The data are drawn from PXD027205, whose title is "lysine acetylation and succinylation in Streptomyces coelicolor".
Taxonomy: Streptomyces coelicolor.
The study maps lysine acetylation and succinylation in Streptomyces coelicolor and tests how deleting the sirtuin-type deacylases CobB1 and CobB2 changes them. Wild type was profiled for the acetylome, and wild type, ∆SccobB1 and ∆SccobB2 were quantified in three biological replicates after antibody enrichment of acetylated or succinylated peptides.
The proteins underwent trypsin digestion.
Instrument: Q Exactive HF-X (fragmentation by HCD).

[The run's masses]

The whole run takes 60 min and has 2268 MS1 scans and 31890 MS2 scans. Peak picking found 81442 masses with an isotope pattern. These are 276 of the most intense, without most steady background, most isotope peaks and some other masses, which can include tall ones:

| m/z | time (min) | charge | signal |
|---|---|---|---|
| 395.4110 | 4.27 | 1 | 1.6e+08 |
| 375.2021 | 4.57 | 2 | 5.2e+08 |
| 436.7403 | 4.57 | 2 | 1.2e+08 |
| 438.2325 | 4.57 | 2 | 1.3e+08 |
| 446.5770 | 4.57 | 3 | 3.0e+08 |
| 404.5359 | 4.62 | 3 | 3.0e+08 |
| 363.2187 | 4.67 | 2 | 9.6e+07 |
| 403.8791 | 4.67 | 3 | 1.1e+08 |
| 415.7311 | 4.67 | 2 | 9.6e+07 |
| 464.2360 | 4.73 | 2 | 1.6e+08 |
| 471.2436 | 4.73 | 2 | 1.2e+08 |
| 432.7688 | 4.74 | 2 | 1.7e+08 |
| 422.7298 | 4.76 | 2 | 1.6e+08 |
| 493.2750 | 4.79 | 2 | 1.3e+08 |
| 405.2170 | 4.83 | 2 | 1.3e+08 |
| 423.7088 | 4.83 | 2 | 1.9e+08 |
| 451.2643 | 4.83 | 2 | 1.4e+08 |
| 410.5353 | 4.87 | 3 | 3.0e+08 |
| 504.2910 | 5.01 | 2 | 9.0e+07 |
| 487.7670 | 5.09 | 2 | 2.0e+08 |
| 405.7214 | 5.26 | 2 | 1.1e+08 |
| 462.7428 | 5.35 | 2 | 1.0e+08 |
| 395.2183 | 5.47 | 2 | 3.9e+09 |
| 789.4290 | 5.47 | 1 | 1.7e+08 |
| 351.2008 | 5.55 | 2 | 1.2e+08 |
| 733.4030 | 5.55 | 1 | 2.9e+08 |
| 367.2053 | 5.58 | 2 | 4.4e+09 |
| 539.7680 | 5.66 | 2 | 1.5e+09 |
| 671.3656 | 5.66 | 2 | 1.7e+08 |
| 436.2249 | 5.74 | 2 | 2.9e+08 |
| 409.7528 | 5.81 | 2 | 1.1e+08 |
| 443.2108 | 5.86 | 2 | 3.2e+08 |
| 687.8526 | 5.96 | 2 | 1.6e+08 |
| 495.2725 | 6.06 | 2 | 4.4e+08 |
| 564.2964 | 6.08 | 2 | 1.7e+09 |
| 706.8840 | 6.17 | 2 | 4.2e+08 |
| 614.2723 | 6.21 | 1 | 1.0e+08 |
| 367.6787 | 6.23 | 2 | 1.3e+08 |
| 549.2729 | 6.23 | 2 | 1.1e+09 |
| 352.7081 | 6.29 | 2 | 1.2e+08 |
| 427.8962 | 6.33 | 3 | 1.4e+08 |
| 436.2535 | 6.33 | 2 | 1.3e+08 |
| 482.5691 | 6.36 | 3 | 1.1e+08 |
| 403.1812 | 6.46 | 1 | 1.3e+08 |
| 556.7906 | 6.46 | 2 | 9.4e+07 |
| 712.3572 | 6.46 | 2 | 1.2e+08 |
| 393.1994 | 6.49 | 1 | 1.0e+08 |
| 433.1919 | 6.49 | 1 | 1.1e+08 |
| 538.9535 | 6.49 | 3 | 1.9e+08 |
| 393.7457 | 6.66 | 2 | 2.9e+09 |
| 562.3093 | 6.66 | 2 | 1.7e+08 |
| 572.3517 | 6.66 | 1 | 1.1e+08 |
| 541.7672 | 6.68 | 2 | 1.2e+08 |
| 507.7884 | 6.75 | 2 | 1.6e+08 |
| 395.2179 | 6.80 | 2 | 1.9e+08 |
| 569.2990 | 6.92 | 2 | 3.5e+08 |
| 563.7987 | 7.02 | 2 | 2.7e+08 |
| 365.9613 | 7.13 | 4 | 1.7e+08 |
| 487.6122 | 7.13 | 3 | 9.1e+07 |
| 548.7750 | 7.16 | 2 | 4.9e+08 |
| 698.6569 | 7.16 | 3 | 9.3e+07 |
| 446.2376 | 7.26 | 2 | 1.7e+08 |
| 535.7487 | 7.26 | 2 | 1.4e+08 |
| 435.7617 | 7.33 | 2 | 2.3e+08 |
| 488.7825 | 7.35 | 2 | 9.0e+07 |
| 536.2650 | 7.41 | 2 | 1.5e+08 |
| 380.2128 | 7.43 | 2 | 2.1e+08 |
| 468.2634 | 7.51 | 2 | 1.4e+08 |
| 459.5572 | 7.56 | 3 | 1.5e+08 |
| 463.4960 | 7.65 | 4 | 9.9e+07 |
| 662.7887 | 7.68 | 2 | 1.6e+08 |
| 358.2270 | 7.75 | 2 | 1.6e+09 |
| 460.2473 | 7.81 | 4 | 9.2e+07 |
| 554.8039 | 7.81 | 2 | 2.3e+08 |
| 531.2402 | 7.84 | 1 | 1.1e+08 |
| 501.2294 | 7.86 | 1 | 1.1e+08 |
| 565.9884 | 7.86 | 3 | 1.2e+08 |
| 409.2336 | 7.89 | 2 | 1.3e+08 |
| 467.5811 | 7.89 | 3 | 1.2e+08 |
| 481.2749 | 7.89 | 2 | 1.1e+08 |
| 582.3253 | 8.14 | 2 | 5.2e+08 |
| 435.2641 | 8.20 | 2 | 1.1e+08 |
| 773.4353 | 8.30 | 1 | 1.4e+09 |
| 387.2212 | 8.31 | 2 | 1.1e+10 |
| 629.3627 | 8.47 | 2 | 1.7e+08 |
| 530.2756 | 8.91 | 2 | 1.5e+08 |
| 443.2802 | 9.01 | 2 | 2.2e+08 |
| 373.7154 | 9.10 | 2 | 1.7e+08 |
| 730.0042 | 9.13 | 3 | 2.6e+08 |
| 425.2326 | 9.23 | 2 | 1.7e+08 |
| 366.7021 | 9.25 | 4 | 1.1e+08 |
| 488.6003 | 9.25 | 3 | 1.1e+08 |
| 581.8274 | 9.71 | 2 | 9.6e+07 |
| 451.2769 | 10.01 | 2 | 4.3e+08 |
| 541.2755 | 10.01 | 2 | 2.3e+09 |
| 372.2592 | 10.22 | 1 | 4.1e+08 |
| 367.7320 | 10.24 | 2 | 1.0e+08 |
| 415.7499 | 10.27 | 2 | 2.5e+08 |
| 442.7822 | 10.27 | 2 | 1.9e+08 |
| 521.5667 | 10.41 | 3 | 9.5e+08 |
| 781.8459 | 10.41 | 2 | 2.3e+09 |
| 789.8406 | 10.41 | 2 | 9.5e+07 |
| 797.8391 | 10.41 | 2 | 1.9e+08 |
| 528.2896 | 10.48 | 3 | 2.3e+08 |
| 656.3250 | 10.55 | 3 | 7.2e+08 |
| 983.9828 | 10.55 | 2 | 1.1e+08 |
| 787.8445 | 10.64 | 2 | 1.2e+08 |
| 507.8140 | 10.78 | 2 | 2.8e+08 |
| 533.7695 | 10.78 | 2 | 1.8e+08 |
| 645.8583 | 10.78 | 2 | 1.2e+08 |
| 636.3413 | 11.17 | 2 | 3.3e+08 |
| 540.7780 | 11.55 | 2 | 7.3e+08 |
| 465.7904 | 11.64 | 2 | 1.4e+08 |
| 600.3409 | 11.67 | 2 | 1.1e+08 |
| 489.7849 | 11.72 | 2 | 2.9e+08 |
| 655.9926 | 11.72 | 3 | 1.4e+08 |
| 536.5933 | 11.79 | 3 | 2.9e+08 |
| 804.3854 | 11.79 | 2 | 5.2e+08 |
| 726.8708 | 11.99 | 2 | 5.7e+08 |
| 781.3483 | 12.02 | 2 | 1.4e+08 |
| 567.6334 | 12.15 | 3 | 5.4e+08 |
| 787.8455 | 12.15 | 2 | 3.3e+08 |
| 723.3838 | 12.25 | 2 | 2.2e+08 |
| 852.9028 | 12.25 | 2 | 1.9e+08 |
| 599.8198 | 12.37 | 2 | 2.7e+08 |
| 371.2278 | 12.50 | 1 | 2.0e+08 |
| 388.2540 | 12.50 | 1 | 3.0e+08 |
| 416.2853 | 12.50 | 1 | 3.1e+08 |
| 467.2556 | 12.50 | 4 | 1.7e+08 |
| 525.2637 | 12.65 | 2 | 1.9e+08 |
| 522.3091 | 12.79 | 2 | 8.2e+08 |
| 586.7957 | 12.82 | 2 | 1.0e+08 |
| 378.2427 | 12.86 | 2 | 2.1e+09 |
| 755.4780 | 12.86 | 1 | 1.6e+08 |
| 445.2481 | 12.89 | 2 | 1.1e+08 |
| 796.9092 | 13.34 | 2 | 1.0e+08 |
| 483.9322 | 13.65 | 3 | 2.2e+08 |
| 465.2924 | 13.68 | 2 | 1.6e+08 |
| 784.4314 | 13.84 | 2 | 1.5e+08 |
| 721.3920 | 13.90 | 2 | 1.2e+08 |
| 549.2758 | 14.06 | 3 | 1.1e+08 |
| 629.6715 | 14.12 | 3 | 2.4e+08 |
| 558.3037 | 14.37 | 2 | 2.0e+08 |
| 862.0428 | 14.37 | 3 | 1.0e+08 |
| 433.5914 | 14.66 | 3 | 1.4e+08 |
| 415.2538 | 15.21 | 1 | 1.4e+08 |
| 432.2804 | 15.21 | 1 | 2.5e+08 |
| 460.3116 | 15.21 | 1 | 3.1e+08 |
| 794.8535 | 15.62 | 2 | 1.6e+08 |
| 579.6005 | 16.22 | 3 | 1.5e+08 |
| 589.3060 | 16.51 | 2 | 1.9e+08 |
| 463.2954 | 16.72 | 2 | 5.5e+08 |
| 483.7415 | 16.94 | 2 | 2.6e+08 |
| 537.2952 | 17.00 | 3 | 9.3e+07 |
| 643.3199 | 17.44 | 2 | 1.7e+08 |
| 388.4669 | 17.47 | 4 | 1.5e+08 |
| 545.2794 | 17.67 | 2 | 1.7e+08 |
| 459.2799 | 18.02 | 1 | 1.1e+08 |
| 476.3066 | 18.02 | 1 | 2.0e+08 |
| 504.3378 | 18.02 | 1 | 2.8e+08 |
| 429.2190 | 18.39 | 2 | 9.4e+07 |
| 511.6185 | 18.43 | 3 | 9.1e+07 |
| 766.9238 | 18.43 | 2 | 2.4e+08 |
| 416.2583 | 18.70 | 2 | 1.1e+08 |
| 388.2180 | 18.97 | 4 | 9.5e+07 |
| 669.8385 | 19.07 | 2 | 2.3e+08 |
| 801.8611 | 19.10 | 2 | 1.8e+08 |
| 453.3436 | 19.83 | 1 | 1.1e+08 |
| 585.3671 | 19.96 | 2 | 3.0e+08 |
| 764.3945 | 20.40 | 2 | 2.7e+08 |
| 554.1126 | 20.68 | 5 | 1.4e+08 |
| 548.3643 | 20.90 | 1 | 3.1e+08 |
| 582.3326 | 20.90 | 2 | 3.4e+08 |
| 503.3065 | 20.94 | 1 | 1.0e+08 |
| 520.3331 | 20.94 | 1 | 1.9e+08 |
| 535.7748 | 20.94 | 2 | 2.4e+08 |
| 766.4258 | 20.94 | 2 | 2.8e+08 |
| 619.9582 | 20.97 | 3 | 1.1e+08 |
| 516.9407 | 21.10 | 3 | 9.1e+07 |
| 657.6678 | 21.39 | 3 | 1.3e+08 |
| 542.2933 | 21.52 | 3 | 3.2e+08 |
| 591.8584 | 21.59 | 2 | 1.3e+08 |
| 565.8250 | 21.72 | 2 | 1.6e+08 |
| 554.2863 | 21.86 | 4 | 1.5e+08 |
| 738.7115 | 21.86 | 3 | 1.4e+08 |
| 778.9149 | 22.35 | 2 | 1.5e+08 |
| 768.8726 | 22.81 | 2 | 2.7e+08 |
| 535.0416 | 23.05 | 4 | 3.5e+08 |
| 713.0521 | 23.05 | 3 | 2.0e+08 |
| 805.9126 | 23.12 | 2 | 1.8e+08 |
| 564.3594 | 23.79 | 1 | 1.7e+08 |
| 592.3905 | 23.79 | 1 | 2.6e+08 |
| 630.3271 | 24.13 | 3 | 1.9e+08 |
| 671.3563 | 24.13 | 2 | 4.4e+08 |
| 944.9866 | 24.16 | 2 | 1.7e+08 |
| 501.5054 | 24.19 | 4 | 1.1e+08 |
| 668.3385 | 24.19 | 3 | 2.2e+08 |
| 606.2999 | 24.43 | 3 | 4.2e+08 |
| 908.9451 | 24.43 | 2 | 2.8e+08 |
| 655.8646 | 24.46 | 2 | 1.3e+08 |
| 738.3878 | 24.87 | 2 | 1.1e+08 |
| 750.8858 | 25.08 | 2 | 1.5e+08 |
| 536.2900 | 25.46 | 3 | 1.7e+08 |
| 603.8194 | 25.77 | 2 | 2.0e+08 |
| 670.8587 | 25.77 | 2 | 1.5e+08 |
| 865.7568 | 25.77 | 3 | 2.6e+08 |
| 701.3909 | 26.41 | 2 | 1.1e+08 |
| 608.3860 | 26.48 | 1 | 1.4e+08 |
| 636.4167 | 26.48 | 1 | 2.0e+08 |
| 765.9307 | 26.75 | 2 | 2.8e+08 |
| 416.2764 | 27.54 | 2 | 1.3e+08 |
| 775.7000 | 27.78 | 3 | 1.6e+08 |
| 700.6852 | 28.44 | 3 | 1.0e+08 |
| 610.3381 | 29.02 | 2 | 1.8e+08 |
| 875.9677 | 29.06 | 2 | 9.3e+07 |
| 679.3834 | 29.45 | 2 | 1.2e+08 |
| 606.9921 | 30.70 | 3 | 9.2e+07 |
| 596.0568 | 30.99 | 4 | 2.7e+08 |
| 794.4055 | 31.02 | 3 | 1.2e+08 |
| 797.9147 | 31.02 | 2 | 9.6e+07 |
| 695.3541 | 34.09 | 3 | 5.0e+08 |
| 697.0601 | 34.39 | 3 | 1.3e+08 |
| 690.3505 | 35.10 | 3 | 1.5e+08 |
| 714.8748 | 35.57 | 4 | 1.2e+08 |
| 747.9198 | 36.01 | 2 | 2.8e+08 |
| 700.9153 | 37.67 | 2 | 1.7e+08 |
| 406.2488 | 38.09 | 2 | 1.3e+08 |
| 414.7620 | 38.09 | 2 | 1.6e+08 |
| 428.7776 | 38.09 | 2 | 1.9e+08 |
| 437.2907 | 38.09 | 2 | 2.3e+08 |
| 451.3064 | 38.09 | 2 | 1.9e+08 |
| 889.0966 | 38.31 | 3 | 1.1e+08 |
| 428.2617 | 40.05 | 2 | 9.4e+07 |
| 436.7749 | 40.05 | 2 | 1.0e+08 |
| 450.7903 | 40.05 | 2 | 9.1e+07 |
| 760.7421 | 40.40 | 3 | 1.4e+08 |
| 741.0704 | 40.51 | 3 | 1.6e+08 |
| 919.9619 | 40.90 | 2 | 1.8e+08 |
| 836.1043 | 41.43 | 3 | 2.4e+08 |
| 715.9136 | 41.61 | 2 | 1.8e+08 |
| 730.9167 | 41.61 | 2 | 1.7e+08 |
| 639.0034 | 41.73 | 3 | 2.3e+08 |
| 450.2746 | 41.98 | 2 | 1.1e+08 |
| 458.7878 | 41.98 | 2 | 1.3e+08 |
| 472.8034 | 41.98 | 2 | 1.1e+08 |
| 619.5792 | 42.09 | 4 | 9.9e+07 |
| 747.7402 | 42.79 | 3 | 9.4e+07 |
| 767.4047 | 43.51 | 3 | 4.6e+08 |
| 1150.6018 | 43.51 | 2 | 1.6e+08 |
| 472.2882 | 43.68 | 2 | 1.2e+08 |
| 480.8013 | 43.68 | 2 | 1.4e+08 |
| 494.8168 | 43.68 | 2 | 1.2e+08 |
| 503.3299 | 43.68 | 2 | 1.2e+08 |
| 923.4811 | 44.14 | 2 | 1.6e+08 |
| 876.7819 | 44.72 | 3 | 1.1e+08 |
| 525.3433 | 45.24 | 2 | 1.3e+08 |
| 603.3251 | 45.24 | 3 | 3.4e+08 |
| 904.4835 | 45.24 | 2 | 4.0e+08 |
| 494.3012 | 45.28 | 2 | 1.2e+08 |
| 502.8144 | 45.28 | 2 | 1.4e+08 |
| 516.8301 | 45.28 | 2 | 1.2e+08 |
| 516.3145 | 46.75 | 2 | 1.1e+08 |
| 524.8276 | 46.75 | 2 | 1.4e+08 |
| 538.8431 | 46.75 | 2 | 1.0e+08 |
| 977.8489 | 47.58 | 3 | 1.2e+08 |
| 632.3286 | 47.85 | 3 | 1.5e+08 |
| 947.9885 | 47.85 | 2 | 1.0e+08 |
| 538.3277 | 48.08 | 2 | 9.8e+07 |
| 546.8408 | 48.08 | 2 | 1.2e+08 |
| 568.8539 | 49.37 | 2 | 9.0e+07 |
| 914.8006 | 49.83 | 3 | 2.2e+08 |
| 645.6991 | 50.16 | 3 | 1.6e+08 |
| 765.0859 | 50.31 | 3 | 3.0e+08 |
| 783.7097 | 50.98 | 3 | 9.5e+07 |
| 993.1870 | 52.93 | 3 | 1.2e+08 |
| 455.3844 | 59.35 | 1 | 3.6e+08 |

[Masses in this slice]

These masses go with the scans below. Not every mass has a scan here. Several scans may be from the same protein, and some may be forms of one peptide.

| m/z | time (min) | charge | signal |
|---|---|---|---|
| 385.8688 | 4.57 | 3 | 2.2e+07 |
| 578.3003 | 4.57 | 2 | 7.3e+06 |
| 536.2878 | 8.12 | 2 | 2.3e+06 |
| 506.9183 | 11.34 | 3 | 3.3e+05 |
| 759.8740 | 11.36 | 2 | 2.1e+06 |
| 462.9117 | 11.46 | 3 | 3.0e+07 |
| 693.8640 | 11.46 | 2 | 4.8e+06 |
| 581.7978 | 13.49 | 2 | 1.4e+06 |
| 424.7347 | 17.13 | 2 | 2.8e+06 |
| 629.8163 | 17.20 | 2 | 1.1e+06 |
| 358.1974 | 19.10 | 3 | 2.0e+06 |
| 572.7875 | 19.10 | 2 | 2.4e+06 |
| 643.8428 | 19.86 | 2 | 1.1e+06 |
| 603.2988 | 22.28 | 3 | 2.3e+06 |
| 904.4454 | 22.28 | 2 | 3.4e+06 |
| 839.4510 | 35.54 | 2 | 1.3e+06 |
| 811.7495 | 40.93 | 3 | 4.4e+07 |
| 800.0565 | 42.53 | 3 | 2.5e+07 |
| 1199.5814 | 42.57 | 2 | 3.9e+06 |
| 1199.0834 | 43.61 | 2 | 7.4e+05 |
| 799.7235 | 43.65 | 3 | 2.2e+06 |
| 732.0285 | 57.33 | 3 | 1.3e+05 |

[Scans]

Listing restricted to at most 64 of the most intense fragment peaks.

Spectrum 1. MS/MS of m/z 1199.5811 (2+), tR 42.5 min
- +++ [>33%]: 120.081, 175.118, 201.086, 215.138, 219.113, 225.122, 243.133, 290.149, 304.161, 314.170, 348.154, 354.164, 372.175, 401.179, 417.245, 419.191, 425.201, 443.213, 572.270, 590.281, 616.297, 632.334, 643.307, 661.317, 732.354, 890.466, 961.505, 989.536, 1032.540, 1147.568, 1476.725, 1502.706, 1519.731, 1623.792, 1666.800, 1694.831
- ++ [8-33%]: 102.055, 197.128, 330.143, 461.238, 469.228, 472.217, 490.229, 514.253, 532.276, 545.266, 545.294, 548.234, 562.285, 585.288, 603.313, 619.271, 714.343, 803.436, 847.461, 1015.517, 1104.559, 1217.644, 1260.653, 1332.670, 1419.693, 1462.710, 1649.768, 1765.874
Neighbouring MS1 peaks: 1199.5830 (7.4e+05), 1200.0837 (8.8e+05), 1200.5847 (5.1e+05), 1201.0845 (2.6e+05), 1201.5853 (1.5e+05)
Peak labels: -
Leading candidate: none found

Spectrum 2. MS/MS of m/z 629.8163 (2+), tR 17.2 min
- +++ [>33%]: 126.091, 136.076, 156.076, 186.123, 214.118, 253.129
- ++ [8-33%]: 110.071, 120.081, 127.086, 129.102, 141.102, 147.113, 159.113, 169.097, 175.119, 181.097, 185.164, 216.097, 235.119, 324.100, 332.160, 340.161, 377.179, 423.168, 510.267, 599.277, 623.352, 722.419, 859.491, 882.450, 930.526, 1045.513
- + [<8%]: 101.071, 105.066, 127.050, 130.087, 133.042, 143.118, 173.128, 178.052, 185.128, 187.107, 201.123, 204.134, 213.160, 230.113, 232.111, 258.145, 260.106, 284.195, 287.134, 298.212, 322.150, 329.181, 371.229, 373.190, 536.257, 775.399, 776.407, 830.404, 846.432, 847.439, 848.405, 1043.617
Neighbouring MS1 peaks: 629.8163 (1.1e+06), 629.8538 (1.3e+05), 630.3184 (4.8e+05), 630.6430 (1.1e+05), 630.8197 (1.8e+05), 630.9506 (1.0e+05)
Peak labels:
y1: 156.076
y2: 253.129
y3: 340.161
y4: 510.267
y5: 623.352
y6: 722.419
y7: 882.450
y8: 1045.513
b2: 214.118
b3: 377.179
y2-H2O: 235.119
y3-H2O: 322.150
a2: 186.123
internal VI-CO: 185.164
internal VI: 213.160
internal C[+57.0215]V-CO: 232.111
internal K[+42.0106]S: 258.145
internal C[+57.0215]V: 260.106
internal IK[+42.0106]: 284.195
internal YC[+57.0215]: 324.100
internal IK[+42.0106]S: 371.229
internal C[+57.0215]VI: 373.190
internal VYC[+57.0215]: 423.168
internal YC[+57.0215]VI: 536.257
imm H: 110.071
imm K(ac)-NH3: 126.091
imm C(cam): 133.042
imm Y: 136.076
imm K(ac): 143.118
Leading candidate: NVYC[+57.0215]VIK[+42.0106]SPH
Confidence: firm

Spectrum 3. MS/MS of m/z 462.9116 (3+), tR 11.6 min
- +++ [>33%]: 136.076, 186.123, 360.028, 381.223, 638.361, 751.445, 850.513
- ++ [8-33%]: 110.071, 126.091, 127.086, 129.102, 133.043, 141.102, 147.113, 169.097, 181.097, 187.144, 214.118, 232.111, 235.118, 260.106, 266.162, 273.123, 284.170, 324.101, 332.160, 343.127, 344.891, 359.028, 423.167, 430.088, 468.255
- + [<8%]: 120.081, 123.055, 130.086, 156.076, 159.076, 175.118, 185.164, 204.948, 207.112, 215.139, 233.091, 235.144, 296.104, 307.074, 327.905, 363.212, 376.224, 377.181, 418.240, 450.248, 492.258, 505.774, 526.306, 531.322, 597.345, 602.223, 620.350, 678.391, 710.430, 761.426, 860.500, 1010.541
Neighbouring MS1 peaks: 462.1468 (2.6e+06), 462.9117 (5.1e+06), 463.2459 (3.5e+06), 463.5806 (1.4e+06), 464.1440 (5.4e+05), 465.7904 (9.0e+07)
Relative to scan 2, the neutral mass is about 128.09 Da heavier. Shared peaks include that scan's b2 and b3. Moved by the same mass: scan 2's y1 to 284.170 (y2 here), y2 to 381.223 (y3 here), y3 to 468.255 (y4 here), y4 to 638.361 (y5 here), y5 to 751.445 (y6 here).
Peak labels:
y1: 147.113
y2: 284.170
y3: 381.223
y4: 468.255
y5: 638.361
y6: 751.445
y6 2+: 376.224
y7: 850.513
y8: 1010.541
y8 2+: 505.774
b2: 214.118
b3: 377.181
y1-H2O: 129.102
y1-NH3: 130.086
y2-H2O: 266.162
y3-H2O: 363.212
y4-H2O: 450.248
y5-H2O: 620.350
a2: 186.123
internal C[+57.0215]V-CO: 232.111
internal PH: 235.118
internal C[+57.0215]V: 260.106
internal YC[+57.0215]-CO: 296.104
internal YC[+57.0215]: 324.101
internal VYC[+57.0215]: 423.167
internal K[+42.0106]SPH: 492.258
imm H: 110.071
imm K(ac)-NH3: 126.091
imm C(cam): 133.043
imm Y: 136.076
Leading candidate: NVYC[+57.0215]VIK[+42.0106]SPHK
Confidence: firm

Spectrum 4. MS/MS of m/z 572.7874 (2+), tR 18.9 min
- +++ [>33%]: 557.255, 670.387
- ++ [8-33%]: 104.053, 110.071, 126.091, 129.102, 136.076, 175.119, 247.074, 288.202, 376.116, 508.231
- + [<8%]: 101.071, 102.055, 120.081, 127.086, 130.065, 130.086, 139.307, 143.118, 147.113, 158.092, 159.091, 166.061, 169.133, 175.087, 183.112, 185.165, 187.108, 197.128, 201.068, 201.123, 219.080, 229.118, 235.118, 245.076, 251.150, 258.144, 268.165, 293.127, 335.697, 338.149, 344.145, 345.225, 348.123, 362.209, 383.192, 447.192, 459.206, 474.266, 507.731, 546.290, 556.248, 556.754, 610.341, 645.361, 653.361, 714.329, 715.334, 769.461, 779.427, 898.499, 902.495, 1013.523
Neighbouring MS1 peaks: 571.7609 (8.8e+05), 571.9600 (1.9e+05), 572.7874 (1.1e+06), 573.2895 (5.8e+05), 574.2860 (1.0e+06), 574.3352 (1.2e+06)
Peak labels:
y1: 175.119
y2: 288.202
y4: 474.266
y6: 670.387
y6 2+: 335.697
y7: 769.461
y8: 898.499
y9: 1013.523
b2: 247.074
b3: 376.116
y1-NH3: 158.092
y6-NH3: 653.361
a2: 219.080
a3: 348.123
internal PVA: 268.165
internal DEV: 344.145
internal PVAD: 383.192
imm E: 102.055
imm M: 104.053
Leading candidate: MDEVPVADIR
Confidence: firm

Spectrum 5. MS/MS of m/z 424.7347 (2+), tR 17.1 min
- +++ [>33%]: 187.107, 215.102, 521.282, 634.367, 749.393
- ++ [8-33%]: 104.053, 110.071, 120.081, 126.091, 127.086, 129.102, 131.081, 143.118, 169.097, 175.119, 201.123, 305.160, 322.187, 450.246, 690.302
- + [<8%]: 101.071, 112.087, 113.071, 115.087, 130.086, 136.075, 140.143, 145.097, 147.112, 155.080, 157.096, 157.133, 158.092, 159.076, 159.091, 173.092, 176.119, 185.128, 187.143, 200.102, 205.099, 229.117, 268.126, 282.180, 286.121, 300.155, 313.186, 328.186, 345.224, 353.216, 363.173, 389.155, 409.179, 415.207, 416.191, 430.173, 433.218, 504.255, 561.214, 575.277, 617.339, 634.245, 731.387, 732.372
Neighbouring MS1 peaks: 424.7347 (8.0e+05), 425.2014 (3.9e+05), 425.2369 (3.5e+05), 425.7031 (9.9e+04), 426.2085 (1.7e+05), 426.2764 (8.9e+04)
Peak labels:
y1: 175.119
y2: 322.187
y3: 450.246
y4: 521.282
y5: 634.367
y6: 749.393
b2: 215.102
b3: 328.186
y1-NH3: 158.092
y2-NH3: 305.160
y3-NH3: 433.218
y4-NH3: 504.255
y5-NH3: 617.339
y6-H2O: 731.387
y6-NH3: 732.372
a2: 187.107
internal LA-CO: 157.133
internal LA: 185.128
internal AQ: 200.102
internal DL-CO: 201.123
internal DL: 229.117
internal DLA: 300.155
internal LAQ: 313.186
imm Q: 101.071
imm R-NH3: 112.087
imm F: 120.081
Leading candidate: VDLAQFR
Confidence: firm

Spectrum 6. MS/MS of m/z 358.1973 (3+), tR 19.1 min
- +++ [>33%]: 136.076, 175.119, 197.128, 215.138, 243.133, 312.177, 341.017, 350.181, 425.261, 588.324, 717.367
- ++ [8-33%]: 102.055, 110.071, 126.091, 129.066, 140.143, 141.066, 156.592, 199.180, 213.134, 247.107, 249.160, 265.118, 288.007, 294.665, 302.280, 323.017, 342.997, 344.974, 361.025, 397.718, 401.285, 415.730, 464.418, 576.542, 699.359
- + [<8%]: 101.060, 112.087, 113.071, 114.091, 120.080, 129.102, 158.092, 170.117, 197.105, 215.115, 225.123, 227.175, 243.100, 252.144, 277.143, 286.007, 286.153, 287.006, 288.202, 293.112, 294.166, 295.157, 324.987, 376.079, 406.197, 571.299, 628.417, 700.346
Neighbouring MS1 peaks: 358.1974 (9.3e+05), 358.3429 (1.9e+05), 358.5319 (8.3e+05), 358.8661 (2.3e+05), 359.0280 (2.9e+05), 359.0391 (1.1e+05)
Peak labels:
y1: 175.119
y2: 312.177
y2 2+: 156.592
y3: 425.261
y3 2+: 213.134
y4: 588.324
y4 2+: 294.665
y5: 717.367
y6 2+: 415.730
b2: 243.133
y1-NH3: 158.092
y2-H2O: 294.166
y4-NH3: 571.299
y4-NH3 2+: 286.153
y5-H2O: 699.359
y5-NH3: 700.346
y5-H2O 2+: 350.181
b2-H2O: 225.123
a1: 102.055
a2: 215.138
internal LL-CO: 199.180
internal LL: 227.175
internal EY-CO: 265.118
internal EY: 293.112
internal LEY: 406.197
imm H: 110.071
imm R-NH3: 112.087
imm Y: 136.076
Leading candidate: ELLEYLHR
Confidence: firm

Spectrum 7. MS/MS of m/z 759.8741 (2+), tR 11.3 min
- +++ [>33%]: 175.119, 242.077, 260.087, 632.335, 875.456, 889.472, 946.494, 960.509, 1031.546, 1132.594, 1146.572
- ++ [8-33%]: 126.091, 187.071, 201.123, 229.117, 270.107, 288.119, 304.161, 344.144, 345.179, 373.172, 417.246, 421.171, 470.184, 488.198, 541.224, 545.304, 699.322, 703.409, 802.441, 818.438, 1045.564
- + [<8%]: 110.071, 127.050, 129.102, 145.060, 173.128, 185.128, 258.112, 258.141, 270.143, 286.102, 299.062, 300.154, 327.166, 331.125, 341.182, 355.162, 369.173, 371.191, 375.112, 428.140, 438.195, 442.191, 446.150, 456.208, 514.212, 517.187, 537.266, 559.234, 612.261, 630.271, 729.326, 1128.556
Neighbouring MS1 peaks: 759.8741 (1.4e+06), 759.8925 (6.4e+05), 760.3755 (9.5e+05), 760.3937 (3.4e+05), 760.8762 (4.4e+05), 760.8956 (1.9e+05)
Peak labels:
y1: 175.119
y2: 304.161
y3: 417.246
y4: 545.304
y5: 632.335
y6: 802.441
y7: 889.472
y8: 960.509
y9: 1031.546
y10: 1146.572
b2: 145.060
b3: 260.087
b4: 373.172
b5: 488.198
b6: 559.234
b7: 630.271
y10-H2O: 1128.556
b2-H2O: 127.050
b3-H2O: 242.077
b4-H2O: 355.162
b5-H2O: 470.184
b6-H2O: 541.224
b7-H2O: 612.261
internal DA: 187.071
internal DL-CO: 201.123
internal DL: 229.117
internal LDA: 300.154
internal DLD: 344.144
internal QLE: 371.191
imm K(ac)-NH3: 126.091
Leading candidate: GSDLDAASK[+42.0106]SQLER
Confidence: firm

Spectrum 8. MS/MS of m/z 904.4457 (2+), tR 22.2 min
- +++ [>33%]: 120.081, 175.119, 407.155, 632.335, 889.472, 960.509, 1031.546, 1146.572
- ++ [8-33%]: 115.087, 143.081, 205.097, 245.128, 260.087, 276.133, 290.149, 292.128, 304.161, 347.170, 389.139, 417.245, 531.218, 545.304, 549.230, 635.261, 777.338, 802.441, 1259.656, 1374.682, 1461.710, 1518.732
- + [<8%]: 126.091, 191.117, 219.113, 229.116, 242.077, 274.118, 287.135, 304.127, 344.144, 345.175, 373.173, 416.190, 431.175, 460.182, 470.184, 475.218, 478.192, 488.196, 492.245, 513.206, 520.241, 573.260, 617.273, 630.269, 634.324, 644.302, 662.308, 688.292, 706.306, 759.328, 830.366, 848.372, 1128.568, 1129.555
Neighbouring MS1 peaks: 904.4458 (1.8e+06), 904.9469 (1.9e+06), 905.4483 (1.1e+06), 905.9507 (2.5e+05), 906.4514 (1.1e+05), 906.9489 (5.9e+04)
Against scan 7, the neutral mass is about 289.14 Da heavier. Shared peaks include scan 7's y3, y4, y5, y6, y7, y8, y9 and y10. Shifted by that mass: scan 7's b3 to 549.230 (b6 here), b4 to 662.308 (b7 here), b5 to 777.338 (b8 here), b6 to 848.372 (b9 here).
Peak labels:
y1: 175.119
y2: 304.161
y3: 417.245
y4: 545.304
y5: 632.335
y6: 802.441
y7: 889.472
y8: 960.509
y9: 1031.546
y10: 1146.572
y11: 1259.656
y12: 1374.682
y13: 1461.710
y14: 1518.732
b2: 143.081
b3: 290.149
b4: 347.170
b6: 549.230
b7: 662.308
b8: 777.338
b9: 848.372
y2-NH3: 287.135
y10-H2O: 1128.568
y10-NH3: 1129.555
b5-H2O: 416.190
b6-H2O: 531.218
b7-H2O: 644.302
b8-H2O: 759.328
b9-H2O: 830.366
a2: 115.087
internal AF-CO: 191.117
internal FG: 205.097
internal AF: 219.113
internal DL: 229.116
internal GSD-H2O: 242.077
internal GSD: 260.087
internal FGS-H2O: 274.118
internal AFG: 276.133
internal FGS: 292.128
internal DLD: 344.144
internal SK[+42.0106]S: 345.175
internal GSDL: 373.173
internal FGSD: 407.155
internal SDLD: 431.175
imm F: 120.081
imm K(ac)-NH3: 126.091
Leading candidate: AAFGSDLDAASK[+42.0106]SQLER
Confidence: firm

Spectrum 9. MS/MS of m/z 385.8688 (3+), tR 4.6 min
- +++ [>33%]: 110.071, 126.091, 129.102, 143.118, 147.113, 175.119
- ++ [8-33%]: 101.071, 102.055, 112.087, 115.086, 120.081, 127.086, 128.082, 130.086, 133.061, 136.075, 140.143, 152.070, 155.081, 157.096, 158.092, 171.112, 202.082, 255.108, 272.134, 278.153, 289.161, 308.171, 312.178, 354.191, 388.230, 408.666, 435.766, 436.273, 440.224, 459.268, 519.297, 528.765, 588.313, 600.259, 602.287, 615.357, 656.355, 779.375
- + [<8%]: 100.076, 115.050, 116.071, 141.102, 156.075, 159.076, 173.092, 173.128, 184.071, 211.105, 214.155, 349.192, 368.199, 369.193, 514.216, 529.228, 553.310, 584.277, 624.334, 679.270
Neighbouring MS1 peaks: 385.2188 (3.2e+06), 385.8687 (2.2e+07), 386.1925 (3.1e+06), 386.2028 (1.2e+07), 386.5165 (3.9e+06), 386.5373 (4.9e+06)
Peak labels:
y1: 147.113
y2: 278.153
y3: 349.192
y4: 519.297
y5: 656.355
y10 2+: 528.765
b2: 157.096
y1-NH3: 130.086
a2: 129.102
internal GGS-H2O: 184.071
internal GGS: 202.082
imm Q: 101.071
imm H: 110.071
imm K(ac)-NH3: 126.091
imm K(ac): 143.118
Leading candidate: VGGSAQHK[+42.0106]AMK
Confidence: firm

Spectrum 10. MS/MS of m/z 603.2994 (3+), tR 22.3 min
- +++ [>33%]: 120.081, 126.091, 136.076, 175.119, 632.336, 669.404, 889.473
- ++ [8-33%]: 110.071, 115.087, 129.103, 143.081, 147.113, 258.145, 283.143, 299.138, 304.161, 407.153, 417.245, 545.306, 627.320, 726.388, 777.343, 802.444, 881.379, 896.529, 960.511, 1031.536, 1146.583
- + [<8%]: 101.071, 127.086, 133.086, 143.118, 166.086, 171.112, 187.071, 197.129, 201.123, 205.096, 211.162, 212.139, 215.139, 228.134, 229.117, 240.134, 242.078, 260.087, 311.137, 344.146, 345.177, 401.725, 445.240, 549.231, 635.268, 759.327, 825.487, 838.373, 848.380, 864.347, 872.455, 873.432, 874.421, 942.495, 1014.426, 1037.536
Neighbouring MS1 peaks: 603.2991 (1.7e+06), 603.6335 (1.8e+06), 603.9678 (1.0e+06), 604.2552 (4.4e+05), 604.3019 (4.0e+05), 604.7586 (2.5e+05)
Same neutral mass as scan 8, in a different charge state and at about the same time. The peaks in common include that scan's y3, y4, y5, y6, y7, y8, y9 and y10.
Peak labels:
y1: 175.119
y2: 304.161
y3: 417.245
y4: 545.306
y5: 632.336
y6: 802.444
y6 2+: 401.725
y7: 889.473
y7 2+: 445.240
y8: 960.511
y9: 1031.536
y10: 1146.583
b2: 143.081
b6: 549.231
b8: 777.343
b9: 848.380
y7-NH3: 872.455
y8-H2O: 942.495
b8-H2O: 759.327
a2: 115.087
internal DA: 187.071
internal DL-CO: 201.123
internal FG: 205.096
internal DL: 229.117
internal SK[+42.0106]-H2O: 240.134
internal GSD-H2O: 242.078
internal SK[+42.0106]: 258.145
internal GSD: 260.087
internal DLD: 344.146
internal SK[+42.0106]S: 345.177
internal FGSD: 407.153
imm Q: 101.071
imm F: 120.081
imm K(ac)-NH3: 126.091
imm K(ac): 143.118
Leading candidate: AAFGSDLDAASK[+42.0106]SQLER
Confidence: firm

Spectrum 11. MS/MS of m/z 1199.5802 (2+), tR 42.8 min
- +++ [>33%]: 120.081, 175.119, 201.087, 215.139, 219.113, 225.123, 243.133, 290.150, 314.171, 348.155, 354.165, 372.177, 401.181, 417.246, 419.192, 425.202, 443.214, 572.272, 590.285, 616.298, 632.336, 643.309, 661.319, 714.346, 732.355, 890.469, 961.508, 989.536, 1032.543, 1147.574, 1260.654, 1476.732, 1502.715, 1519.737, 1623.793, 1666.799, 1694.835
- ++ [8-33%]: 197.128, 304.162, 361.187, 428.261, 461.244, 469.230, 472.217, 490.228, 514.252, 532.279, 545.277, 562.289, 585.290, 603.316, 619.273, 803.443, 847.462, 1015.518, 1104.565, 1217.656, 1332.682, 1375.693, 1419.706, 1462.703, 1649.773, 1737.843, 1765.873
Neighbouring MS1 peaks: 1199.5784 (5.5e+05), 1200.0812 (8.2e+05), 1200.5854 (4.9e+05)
Compared with scan 8, this peptide measures about 590.27 Da heavier. The peaks in common include that scan's y1, y2, y3 and y5.
Peak labels:
y1: 175.119
y2: 304.162
y3: 417.246
y5: 632.336
y6: 803.443
y7: 890.469
y8: 961.508
y9: 1032.543
y10: 1147.574
y11: 1260.654
y12: 1375.693
y13: 1462.703
y14: 1519.737
y15: 1666.799
y16: 1737.843
b2: 243.133
b3: 372.177
b4: 443.214
b5: 590.285
b6: 661.319
b7: 732.355
y9-NH3: 1015.518
y14-NH3: 1502.715
y15-NH3: 1649.773
b2-H2O: 225.123
b3-H2O: 354.165
b4-H2O: 425.202
b5-H2O: 572.272
b6-H2O: 643.309
b7-H2O: 714.346
a2: 215.139
a5: 562.289
internal EA: 201.087
internal AF: 219.113
internal AFA: 290.150
internal LEA: 314.171
internal EAF: 348.155
internal AFAA: 361.187
internal EAFA: 419.192
imm F: 120.081
Leading candidate: ELEAFAAFGSDLDAASK[+43.0058]SQLER
Confidence: good

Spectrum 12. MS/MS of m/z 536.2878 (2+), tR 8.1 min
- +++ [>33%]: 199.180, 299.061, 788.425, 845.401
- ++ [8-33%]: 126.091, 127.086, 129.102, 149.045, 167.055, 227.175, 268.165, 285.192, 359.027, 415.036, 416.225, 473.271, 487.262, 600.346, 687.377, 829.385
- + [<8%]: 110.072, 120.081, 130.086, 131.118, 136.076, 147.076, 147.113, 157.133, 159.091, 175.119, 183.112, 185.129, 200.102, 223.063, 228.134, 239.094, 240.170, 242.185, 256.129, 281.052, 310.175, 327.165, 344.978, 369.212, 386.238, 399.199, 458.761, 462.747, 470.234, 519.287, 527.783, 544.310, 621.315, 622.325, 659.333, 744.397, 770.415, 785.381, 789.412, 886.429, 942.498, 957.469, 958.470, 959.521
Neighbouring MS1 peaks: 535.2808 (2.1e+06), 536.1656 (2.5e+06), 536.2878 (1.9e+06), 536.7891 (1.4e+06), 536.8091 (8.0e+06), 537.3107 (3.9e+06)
Peak labels:
y1: 147.113
y5: 473.271
y6: 544.310
y7: 659.333
y9: 845.401
y10: 958.470
b2: 227.175
y1-H2O: 129.102
y1-NH3: 130.086
y5-H2O 2+: 228.134
a2: 199.180
Leading candidate: LLGEDAPSAAK
Confidence: good

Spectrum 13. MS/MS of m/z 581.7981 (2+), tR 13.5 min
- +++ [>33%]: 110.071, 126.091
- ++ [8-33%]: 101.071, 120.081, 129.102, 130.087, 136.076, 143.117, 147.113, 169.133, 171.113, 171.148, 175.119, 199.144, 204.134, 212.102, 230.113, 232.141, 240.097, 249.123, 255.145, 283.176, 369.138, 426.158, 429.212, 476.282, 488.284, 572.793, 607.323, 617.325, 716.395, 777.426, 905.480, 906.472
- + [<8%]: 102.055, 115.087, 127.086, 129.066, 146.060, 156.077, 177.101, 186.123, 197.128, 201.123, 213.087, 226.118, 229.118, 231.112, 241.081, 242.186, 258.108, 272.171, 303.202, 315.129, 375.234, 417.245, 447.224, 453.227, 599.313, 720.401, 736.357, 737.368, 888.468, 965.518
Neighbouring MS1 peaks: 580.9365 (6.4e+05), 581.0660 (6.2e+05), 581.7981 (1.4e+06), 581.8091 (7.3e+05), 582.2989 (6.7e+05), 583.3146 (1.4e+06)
Peak labels:
y1: 175.119
y3: 375.234
y4: 476.282
y5: 607.323
y6: 720.401
y7: 777.426
y8: 905.480
b2: 258.108
b2-H2O: 240.097
b2-NH3: 241.081
b3-NH3: 369.138
b4-NH3: 426.158
a1: 101.071
a2: 230.113
precursor-H2O 2+: 572.793
internal EQG: 315.129
imm E: 102.055
Leading candidate: QEQGLMTSIR
Confidence: firm

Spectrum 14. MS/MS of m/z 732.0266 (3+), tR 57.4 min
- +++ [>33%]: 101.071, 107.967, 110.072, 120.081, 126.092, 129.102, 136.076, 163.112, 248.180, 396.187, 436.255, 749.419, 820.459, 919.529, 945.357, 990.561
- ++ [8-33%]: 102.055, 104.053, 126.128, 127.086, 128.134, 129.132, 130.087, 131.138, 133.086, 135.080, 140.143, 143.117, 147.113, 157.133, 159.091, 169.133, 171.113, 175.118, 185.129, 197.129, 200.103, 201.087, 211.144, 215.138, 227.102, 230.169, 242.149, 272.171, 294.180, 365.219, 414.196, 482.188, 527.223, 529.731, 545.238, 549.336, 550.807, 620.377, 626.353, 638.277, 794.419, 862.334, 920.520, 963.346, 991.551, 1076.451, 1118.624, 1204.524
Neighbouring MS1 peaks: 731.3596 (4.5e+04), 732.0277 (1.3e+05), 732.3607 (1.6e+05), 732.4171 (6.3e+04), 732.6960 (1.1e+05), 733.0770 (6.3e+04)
Peak labels:
y1: 147.113
y2: 294.180
y3: 365.219
y4: 436.255
y5: 549.336
y6: 620.377
y7: 749.419
y8: 820.459
y9: 919.529
y10: 990.561
y11: 1118.624
b4: 414.196
b5: 545.238
b8: 862.334
b9 2+: 482.188
b10: 1076.451
b11: 1204.524
b12 2+: 638.277
y1-H2O: 129.102
y1-NH3: 130.087
y11-H2O 2+: 550.807
b4-H2O: 396.187
b5-H2O: 527.223
b9-H2O: 945.357
b10-H2O 2+: 529.731
a1: 102.055
internal AI-CO: 157.133
internal AV: 171.113
internal AI: 185.129
internal TL-H2O: 197.129
internal QA: 200.103
internal AE: 201.087
internal TL: 215.138
internal LQ: 242.149
imm Q: 101.071
imm M: 104.053
imm F: 120.081
imm K(ac)-NH3: 126.092
imm K(ac): 143.117
Leading candidate: EGGK[+42.0106]MSDDTLQAVAEAIAAFK
Confidence: firm

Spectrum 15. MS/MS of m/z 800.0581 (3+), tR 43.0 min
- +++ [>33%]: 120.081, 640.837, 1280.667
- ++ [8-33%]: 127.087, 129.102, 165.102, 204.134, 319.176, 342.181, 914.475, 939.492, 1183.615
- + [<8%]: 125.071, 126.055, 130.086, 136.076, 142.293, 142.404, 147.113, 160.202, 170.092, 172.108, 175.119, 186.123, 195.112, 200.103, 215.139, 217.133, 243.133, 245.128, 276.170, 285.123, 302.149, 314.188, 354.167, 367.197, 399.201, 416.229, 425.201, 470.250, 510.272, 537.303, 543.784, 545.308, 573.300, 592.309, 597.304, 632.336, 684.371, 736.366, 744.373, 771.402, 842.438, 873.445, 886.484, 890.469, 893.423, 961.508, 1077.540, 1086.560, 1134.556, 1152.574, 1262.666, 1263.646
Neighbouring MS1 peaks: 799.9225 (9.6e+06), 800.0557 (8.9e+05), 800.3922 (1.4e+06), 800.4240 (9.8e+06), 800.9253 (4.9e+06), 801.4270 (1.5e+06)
Peak labels:
y1: 175.119
y4: 545.308
y5: 632.336
y7: 890.469
y8: 961.508
b2: 243.133
y7-NH3: 873.445
b3-H2O: 354.167
b4-H2O: 425.201
a2: 215.139
imm F: 120.081
Leading candidate: ELEAFAAFGSDLDAASK[+43.0058]SQLER
Confidence: speculative

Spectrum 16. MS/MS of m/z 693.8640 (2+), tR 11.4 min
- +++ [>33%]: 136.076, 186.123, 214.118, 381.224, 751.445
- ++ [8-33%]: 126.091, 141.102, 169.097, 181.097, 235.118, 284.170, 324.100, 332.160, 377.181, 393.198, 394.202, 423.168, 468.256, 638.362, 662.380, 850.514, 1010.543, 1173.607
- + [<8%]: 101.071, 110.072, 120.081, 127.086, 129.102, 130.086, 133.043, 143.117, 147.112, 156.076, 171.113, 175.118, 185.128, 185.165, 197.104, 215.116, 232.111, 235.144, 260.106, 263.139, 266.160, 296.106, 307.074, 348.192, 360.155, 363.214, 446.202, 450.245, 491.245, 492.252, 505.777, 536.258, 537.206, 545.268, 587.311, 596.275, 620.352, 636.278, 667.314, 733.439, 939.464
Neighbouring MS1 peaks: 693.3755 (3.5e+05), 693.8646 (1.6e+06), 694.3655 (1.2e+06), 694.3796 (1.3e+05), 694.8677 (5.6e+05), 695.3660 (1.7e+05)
Same neutral mass as scan 3, in a different charge state and at about the same time. Recurring here: scan 3's y2, y3, y4, y5, y6, y7, y8 and y8 2+.
Peak labels:
y1: 147.112
y2: 284.170
y3: 381.224
y4: 468.256
y5: 638.362
y6: 751.445
y7: 850.514
y8: 1010.543
y8 2+: 505.777
y9: 1173.607
y9 2+: 587.311
b2: 214.118
b3: 377.181
b4: 537.206
b5: 636.278
y1-H2O: 129.102
y1-NH3: 130.086
y2-H2O: 266.160
y3-H2O: 363.214
y4-H2O: 450.245
y5-H2O: 620.352
y6-H2O: 733.439
b3-NH3: 360.155
a2: 186.123
internal C[+57.0215]V-CO: 232.111
internal PH: 235.118
internal VY-CO: 235.144
internal C[+57.0215]V: 260.106
internal VY: 263.139
internal YC[+57.0215]-CO: 296.106
internal YC[+57.0215]: 324.100
internal VYC[+57.0215]: 423.168
imm H: 110.072
imm K(ac)-NH3: 126.091
imm C(cam): 133.043
imm Y: 136.076
imm K(ac): 143.117
Leading candidate: NVYC[+57.0215]VIK[+42.0106]SPHK
Confidence: firm

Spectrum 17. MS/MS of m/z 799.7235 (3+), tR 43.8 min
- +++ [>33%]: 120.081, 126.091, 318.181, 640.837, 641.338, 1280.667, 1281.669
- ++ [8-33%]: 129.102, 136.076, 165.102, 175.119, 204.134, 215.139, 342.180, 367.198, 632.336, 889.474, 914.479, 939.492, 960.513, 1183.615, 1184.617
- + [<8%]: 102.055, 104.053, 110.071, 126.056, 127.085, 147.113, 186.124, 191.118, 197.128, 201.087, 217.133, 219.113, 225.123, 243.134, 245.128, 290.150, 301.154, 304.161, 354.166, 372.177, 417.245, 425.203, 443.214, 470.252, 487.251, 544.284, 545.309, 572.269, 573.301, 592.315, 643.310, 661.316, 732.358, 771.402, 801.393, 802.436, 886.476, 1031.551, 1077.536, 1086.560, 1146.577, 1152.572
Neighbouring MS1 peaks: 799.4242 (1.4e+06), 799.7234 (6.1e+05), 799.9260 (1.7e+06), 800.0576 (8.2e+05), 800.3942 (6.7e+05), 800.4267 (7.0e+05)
Relative to scan 8, the neutral mass is about 589.27 Da heavier. Recurring here: that scan's y3, y4, y5, y6, y7, y8, y9 and y10. Shifted by that mass: that scan's b2 to 732.358 (b7 here).
Peak labels:
y1: 175.119
y2: 304.161
y3: 417.245
y4: 545.309
y5: 632.336
y6: 802.436
y7: 889.474
y8: 960.513
y9: 1031.551
y10: 1146.577
b2: 243.134
b3: 372.177
b4: 443.214
b6: 661.316
b7: 732.358
b2-H2O: 225.123
b3-H2O: 354.166
b4-H2O: 425.203
b5-H2O: 572.269
b6-H2O: 643.310
a1: 102.055
a2: 215.139
internal AFA: 290.150
imm F: 120.081
imm K(ac)-NH3: 126.091
Leading candidate: ELEAFAAFGSDLDAASK[+42.0106]SQLER
Confidence: firm

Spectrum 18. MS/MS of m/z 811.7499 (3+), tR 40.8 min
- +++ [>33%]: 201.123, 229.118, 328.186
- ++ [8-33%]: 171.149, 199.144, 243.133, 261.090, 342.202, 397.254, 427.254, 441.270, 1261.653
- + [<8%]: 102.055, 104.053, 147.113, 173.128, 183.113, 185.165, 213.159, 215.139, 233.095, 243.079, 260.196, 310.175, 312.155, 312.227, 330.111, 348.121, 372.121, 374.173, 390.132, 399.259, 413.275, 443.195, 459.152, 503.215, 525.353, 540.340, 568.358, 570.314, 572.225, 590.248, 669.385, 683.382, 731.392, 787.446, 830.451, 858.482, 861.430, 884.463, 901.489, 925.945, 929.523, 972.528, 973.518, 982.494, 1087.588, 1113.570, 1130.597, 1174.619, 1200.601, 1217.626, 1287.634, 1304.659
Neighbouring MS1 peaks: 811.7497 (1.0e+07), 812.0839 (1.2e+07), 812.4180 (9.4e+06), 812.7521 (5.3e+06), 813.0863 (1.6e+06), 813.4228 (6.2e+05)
Peak labels: -
Leading candidate: none found

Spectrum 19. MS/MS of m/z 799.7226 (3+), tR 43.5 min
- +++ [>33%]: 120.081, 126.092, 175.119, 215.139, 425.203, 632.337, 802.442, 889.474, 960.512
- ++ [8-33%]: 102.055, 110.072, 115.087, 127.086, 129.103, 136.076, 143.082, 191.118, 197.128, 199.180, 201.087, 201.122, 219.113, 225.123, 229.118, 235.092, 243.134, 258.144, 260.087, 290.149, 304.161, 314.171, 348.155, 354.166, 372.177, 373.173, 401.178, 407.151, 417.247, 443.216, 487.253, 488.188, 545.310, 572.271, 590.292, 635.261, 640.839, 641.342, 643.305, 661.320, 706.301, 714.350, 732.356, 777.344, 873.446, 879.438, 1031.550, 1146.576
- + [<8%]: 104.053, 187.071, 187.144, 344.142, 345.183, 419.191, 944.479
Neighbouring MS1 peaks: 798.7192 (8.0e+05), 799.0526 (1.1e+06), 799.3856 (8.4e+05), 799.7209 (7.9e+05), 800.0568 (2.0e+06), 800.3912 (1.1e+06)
Same precursor as scan 17 and at about the same time. Shared peaks include scan 17's y3, y4, y5, y6, y7, y8, y9 and y10.
Peak labels:
y1: 175.119
y2: 304.161
y3: 417.247
y4: 545.310
y5: 632.337
y6: 802.442
y7: 889.474
y8: 960.512
y9: 1031.550
y10: 1146.576
b2: 243.134
b3: 372.177
b4: 443.216
b6: 661.320
b7: 732.356
b2-H2O: 225.123
b3-H2O: 354.166
b4-H2O: 425.203
b5-H2O: 572.271
b6-H2O: 643.305
b7-H2O: 714.350
a1: 102.055
a2: 215.139
internal AA-CO: 115.087
internal AA: 143.082
internal DA: 187.071
internal AF-CO: 191.118
internal EA: 201.087
internal DL-CO: 201.122
internal AF: 219.113
internal DL: 229.118
internal SK[+42.0106]: 258.144
internal GSD: 260.087
internal AFA: 290.149
internal LEA: 314.171
internal DLD: 344.142
internal EAF: 348.155
internal GSDL: 373.173
internal EAFA: 419.191
imm F: 120.081
imm K(ac)-NH3: 126.092
Leading candidate: ELEAFAAFGSDLDAASK[+42.0106]SQLER
Confidence: firm

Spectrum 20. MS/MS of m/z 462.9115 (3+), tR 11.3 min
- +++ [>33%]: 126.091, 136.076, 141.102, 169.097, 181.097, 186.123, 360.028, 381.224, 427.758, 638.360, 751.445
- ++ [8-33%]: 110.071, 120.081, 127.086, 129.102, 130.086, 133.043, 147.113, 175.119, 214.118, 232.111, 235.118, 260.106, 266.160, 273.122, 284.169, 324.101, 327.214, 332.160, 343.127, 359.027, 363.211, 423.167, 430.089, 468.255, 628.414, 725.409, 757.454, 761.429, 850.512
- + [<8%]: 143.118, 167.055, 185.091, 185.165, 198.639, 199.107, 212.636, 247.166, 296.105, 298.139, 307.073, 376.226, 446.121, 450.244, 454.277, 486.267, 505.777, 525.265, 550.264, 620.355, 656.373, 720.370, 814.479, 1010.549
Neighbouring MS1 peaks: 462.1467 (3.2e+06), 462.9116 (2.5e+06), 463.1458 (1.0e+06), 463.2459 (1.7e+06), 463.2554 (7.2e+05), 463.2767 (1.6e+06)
The same precursor as scan 3 and at about the same time. The peaks in common include scan 3's y3, y4, y5, y6, y6 2+, y7, y8 and y8 2+.
Peak labels:
y1: 147.113
y2: 284.169
y3: 381.224
y4: 468.255
y5: 638.360
y6: 751.445
y6 2+: 376.226
y7: 850.512
y8: 1010.549
y8 2+: 505.777
b2: 214.118
y1-H2O: 129.102
y1-NH3: 130.086
y2-H2O: 266.160
y3-H2O: 363.211
y4-H2O: 450.244
y5-H2O: 620.355
a2: 186.123
internal VYC[+57.0215]: 423.167
imm H: 110.071
imm K(ac)-NH3: 126.091
imm C(cam): 133.043
imm Y: 136.076
imm K(ac): 143.118
Leading candidate: NVYC[+57.0215]VIK[+42.0106]SPHK
Confidence: firm

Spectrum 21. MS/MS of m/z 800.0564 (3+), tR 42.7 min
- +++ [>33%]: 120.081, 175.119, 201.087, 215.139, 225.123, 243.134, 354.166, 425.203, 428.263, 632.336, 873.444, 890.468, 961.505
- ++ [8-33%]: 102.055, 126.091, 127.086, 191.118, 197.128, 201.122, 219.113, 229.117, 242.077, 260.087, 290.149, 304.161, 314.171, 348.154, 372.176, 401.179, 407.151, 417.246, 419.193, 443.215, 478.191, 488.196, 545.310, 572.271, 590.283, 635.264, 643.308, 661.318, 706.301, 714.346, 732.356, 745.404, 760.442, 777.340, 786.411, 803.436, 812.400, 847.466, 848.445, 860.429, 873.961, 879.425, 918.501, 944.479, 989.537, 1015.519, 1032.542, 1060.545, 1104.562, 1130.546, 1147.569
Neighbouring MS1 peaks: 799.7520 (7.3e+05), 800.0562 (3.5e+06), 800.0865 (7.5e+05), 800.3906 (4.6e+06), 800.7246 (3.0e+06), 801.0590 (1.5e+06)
Same neutral mass as scan 11, in a different charge state and at about the same time. Recurring here: that scan's y2, y3, y5, y6, y7, y8, y9 and y10.
Peak labels:
y1: 175.119
y2: 304.161
y3: 417.246
y5: 632.336
y6: 803.436
y7: 890.468
y8: 961.505
y9: 1032.542
y10: 1147.569
b2: 243.134
b3: 372.176
b4: 443.215
b5: 590.283
b6: 661.318
b7: 732.356
b8: 879.425
y6-NH3: 786.411
y7-NH3: 873.444
y8-NH3: 944.479
y9-NH3: 1015.519
y10-NH3: 1130.546
b2-H2O: 225.123
b3-H2O: 354.166
b4-H2O: 425.203
b5-H2O: 572.271
b6-H2O: 643.308
b7-H2O: 714.346
a1: 102.055
a2: 215.139
internal AF-CO: 191.118
internal EA: 201.087
internal DL-CO: 201.122
internal AF: 219.113
internal DL: 229.117
internal GSD-H2O: 242.077
internal GSD: 260.087
internal AFA: 290.149
internal LEA: 314.171
internal EAF: 348.154
internal EAFA: 419.193
imm F: 120.081
Leading candidate: ELEAFAAFGSDLDAASK[+43.0058]SQLER
Confidence: good

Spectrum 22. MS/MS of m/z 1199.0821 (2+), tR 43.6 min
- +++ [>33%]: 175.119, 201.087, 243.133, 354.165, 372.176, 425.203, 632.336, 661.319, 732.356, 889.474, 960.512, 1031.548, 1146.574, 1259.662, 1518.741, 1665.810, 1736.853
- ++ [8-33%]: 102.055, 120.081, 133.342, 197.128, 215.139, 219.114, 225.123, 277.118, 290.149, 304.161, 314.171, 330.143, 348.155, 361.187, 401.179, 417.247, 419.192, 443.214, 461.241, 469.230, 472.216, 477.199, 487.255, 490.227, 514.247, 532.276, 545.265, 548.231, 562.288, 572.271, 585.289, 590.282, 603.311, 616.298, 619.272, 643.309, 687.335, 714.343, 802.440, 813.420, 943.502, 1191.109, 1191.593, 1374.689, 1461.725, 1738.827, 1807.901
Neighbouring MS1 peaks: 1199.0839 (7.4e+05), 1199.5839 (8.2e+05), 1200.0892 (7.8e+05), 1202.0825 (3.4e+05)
The same neutral mass as scan 17, at another charge and at about the same time. Recurring here: scan 17's y2, y3, y5, y6, y7, y8, y9 and y10.
Peak labels:
y1: 175.119
y2: 304.161
y3: 417.247
y5: 632.336
y6: 802.440
y7: 889.474
y8: 960.512
y9: 1031.548
y10: 1146.574
y11: 1259.662
y12: 1374.689
y13: 1461.725
y14: 1518.741
y15: 1665.810
y16: 1736.853
b2: 243.133
b3: 372.176
b4: 443.214
b5: 590.282
b6: 661.319
b7: 732.356
b2-H2O: 225.123
b3-H2O: 354.165
b4-H2O: 425.203
b5-H2O: 572.271
b6-H2O: 643.309
b7-H2O: 714.343
a1: 102.055
a2: 215.139
a5: 562.288
internal EA: 201.087
internal AF: 219.114
internal AFA: 290.149
internal LEA: 314.171
internal EAF-H2O: 330.143
internal EAF: 348.155
internal AFAA: 361.187
internal EAFA: 419.192
internal LEAF: 461.241
imm F: 120.081
Leading candidate: ELEAFAAFGSDLDAASK[+42.0106]SQLER
Confidence: firm

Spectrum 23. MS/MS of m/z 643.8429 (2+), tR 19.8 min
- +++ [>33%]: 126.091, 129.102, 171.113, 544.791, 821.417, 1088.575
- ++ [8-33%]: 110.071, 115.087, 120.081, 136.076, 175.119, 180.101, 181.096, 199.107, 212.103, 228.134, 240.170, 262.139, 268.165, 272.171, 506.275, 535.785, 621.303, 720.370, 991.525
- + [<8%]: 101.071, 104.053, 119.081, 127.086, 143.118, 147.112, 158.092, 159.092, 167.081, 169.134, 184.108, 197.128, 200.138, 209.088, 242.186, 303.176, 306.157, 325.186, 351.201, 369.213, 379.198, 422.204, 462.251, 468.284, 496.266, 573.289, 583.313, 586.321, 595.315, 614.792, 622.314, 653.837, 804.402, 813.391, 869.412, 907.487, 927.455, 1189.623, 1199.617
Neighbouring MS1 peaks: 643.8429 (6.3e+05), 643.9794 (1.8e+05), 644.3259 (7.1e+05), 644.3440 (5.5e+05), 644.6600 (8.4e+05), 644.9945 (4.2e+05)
Peak labels:
y1: 175.119
y2: 306.157
y4: 506.275
y5: 621.303
y6: 720.370
y7: 821.417
y8: 991.525
y8 2+: 496.266
y9: 1088.575
y9 2+: 544.791
y10: 1189.623
y10 2+: 595.315
b2: 199.107
y1-NH3: 158.092
y9-H2O 2+: 535.785
b2-H2O: 181.096
a2: 171.113
a3: 268.165
internal TPK[+42.0106]-H2O: 351.201
internal TPK[+42.0106]: 369.213
internal PK[+42.0106]TV: 468.284
imm M: 104.053
imm K(ac)-NH3: 126.091
imm K(ac): 143.118
Leading candidate: PTPK[+42.0106]TVDSLMR
Confidence: firm

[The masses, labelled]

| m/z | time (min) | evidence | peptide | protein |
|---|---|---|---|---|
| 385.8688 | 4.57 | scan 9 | VGGSAQHK[+42.0106]AMK | atpA |
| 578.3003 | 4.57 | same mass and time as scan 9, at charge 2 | VGGSAQHK[+42.0106]AMK | atpA |
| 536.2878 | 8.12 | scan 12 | LLGEDAPSAAK | atpA |
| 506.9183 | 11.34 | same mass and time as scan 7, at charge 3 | GSDLDAASK[+42.0106]SQLER | atpA |
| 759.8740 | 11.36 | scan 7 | GSDLDAASK[+42.0106]SQLER | atpA |
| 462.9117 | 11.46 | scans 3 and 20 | NVYC[+57.0215]VIK[+42.0106]SPHK | rpsJ |
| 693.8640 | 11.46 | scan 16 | NVYC[+57.0215]VIK[+42.0106]SPHK | rpsJ |
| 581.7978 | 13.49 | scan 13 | QEQGLMTSIR | atpA |
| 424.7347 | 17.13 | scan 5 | VDLAQFR | atpA |
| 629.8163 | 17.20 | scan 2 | NVYC[+57.0215]VIK[+42.0106]SPH | rpsJ |
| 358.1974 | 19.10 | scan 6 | ELLEYLHR | atpA |
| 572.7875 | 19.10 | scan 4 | MDEVPVADIR | atpA |
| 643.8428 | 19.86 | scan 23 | PTPK[+42.0106]TVDSLMR | rpsJ |
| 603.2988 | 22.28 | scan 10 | AAFGSDLDAASK[+42.0106]SQLER | atpA |
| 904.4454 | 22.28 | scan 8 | AAFGSDLDAASK[+42.0106]SQLER | atpA |
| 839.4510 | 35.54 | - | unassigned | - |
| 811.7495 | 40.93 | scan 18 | unassigned | - |
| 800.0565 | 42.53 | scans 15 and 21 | ELEAFAAFGSDLDAASK[+43.0058]SQLER | atpA |
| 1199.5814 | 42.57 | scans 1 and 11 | ELEAFAAFGSDLDAASK[+43.0058]SQLER | atpA |
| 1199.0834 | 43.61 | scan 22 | ELEAFAAFGSDLDAASK[+42.0106]SQLER | atpA |
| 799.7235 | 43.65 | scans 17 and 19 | ELEAFAAFGSDLDAASK[+42.0106]SQLER | atpA |
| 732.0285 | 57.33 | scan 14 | EGGK[+42.0106]MSDDTLQAVAEAIAAFK | atpA |

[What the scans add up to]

- Scans 2, 3, 16, 20 and 23: 3 peptides of Small ribosomal subunit protein uS10 (rpsJ, P66337). These scans cover residues 47-57 and 79-89 of its 102 residues.
- Scans 4, 5, 6, 7, 8, 9, 10, 11, 12, 13, 14, 17, 19, 21 and 22: 10 peptides of ATP synthase subunit alpha (atpA, Q9K4D5). These scans cover residues 378-388, 396-424, 457-466, 471-509 and 519-529 of its 529 residues. Scan 15 may belong here too.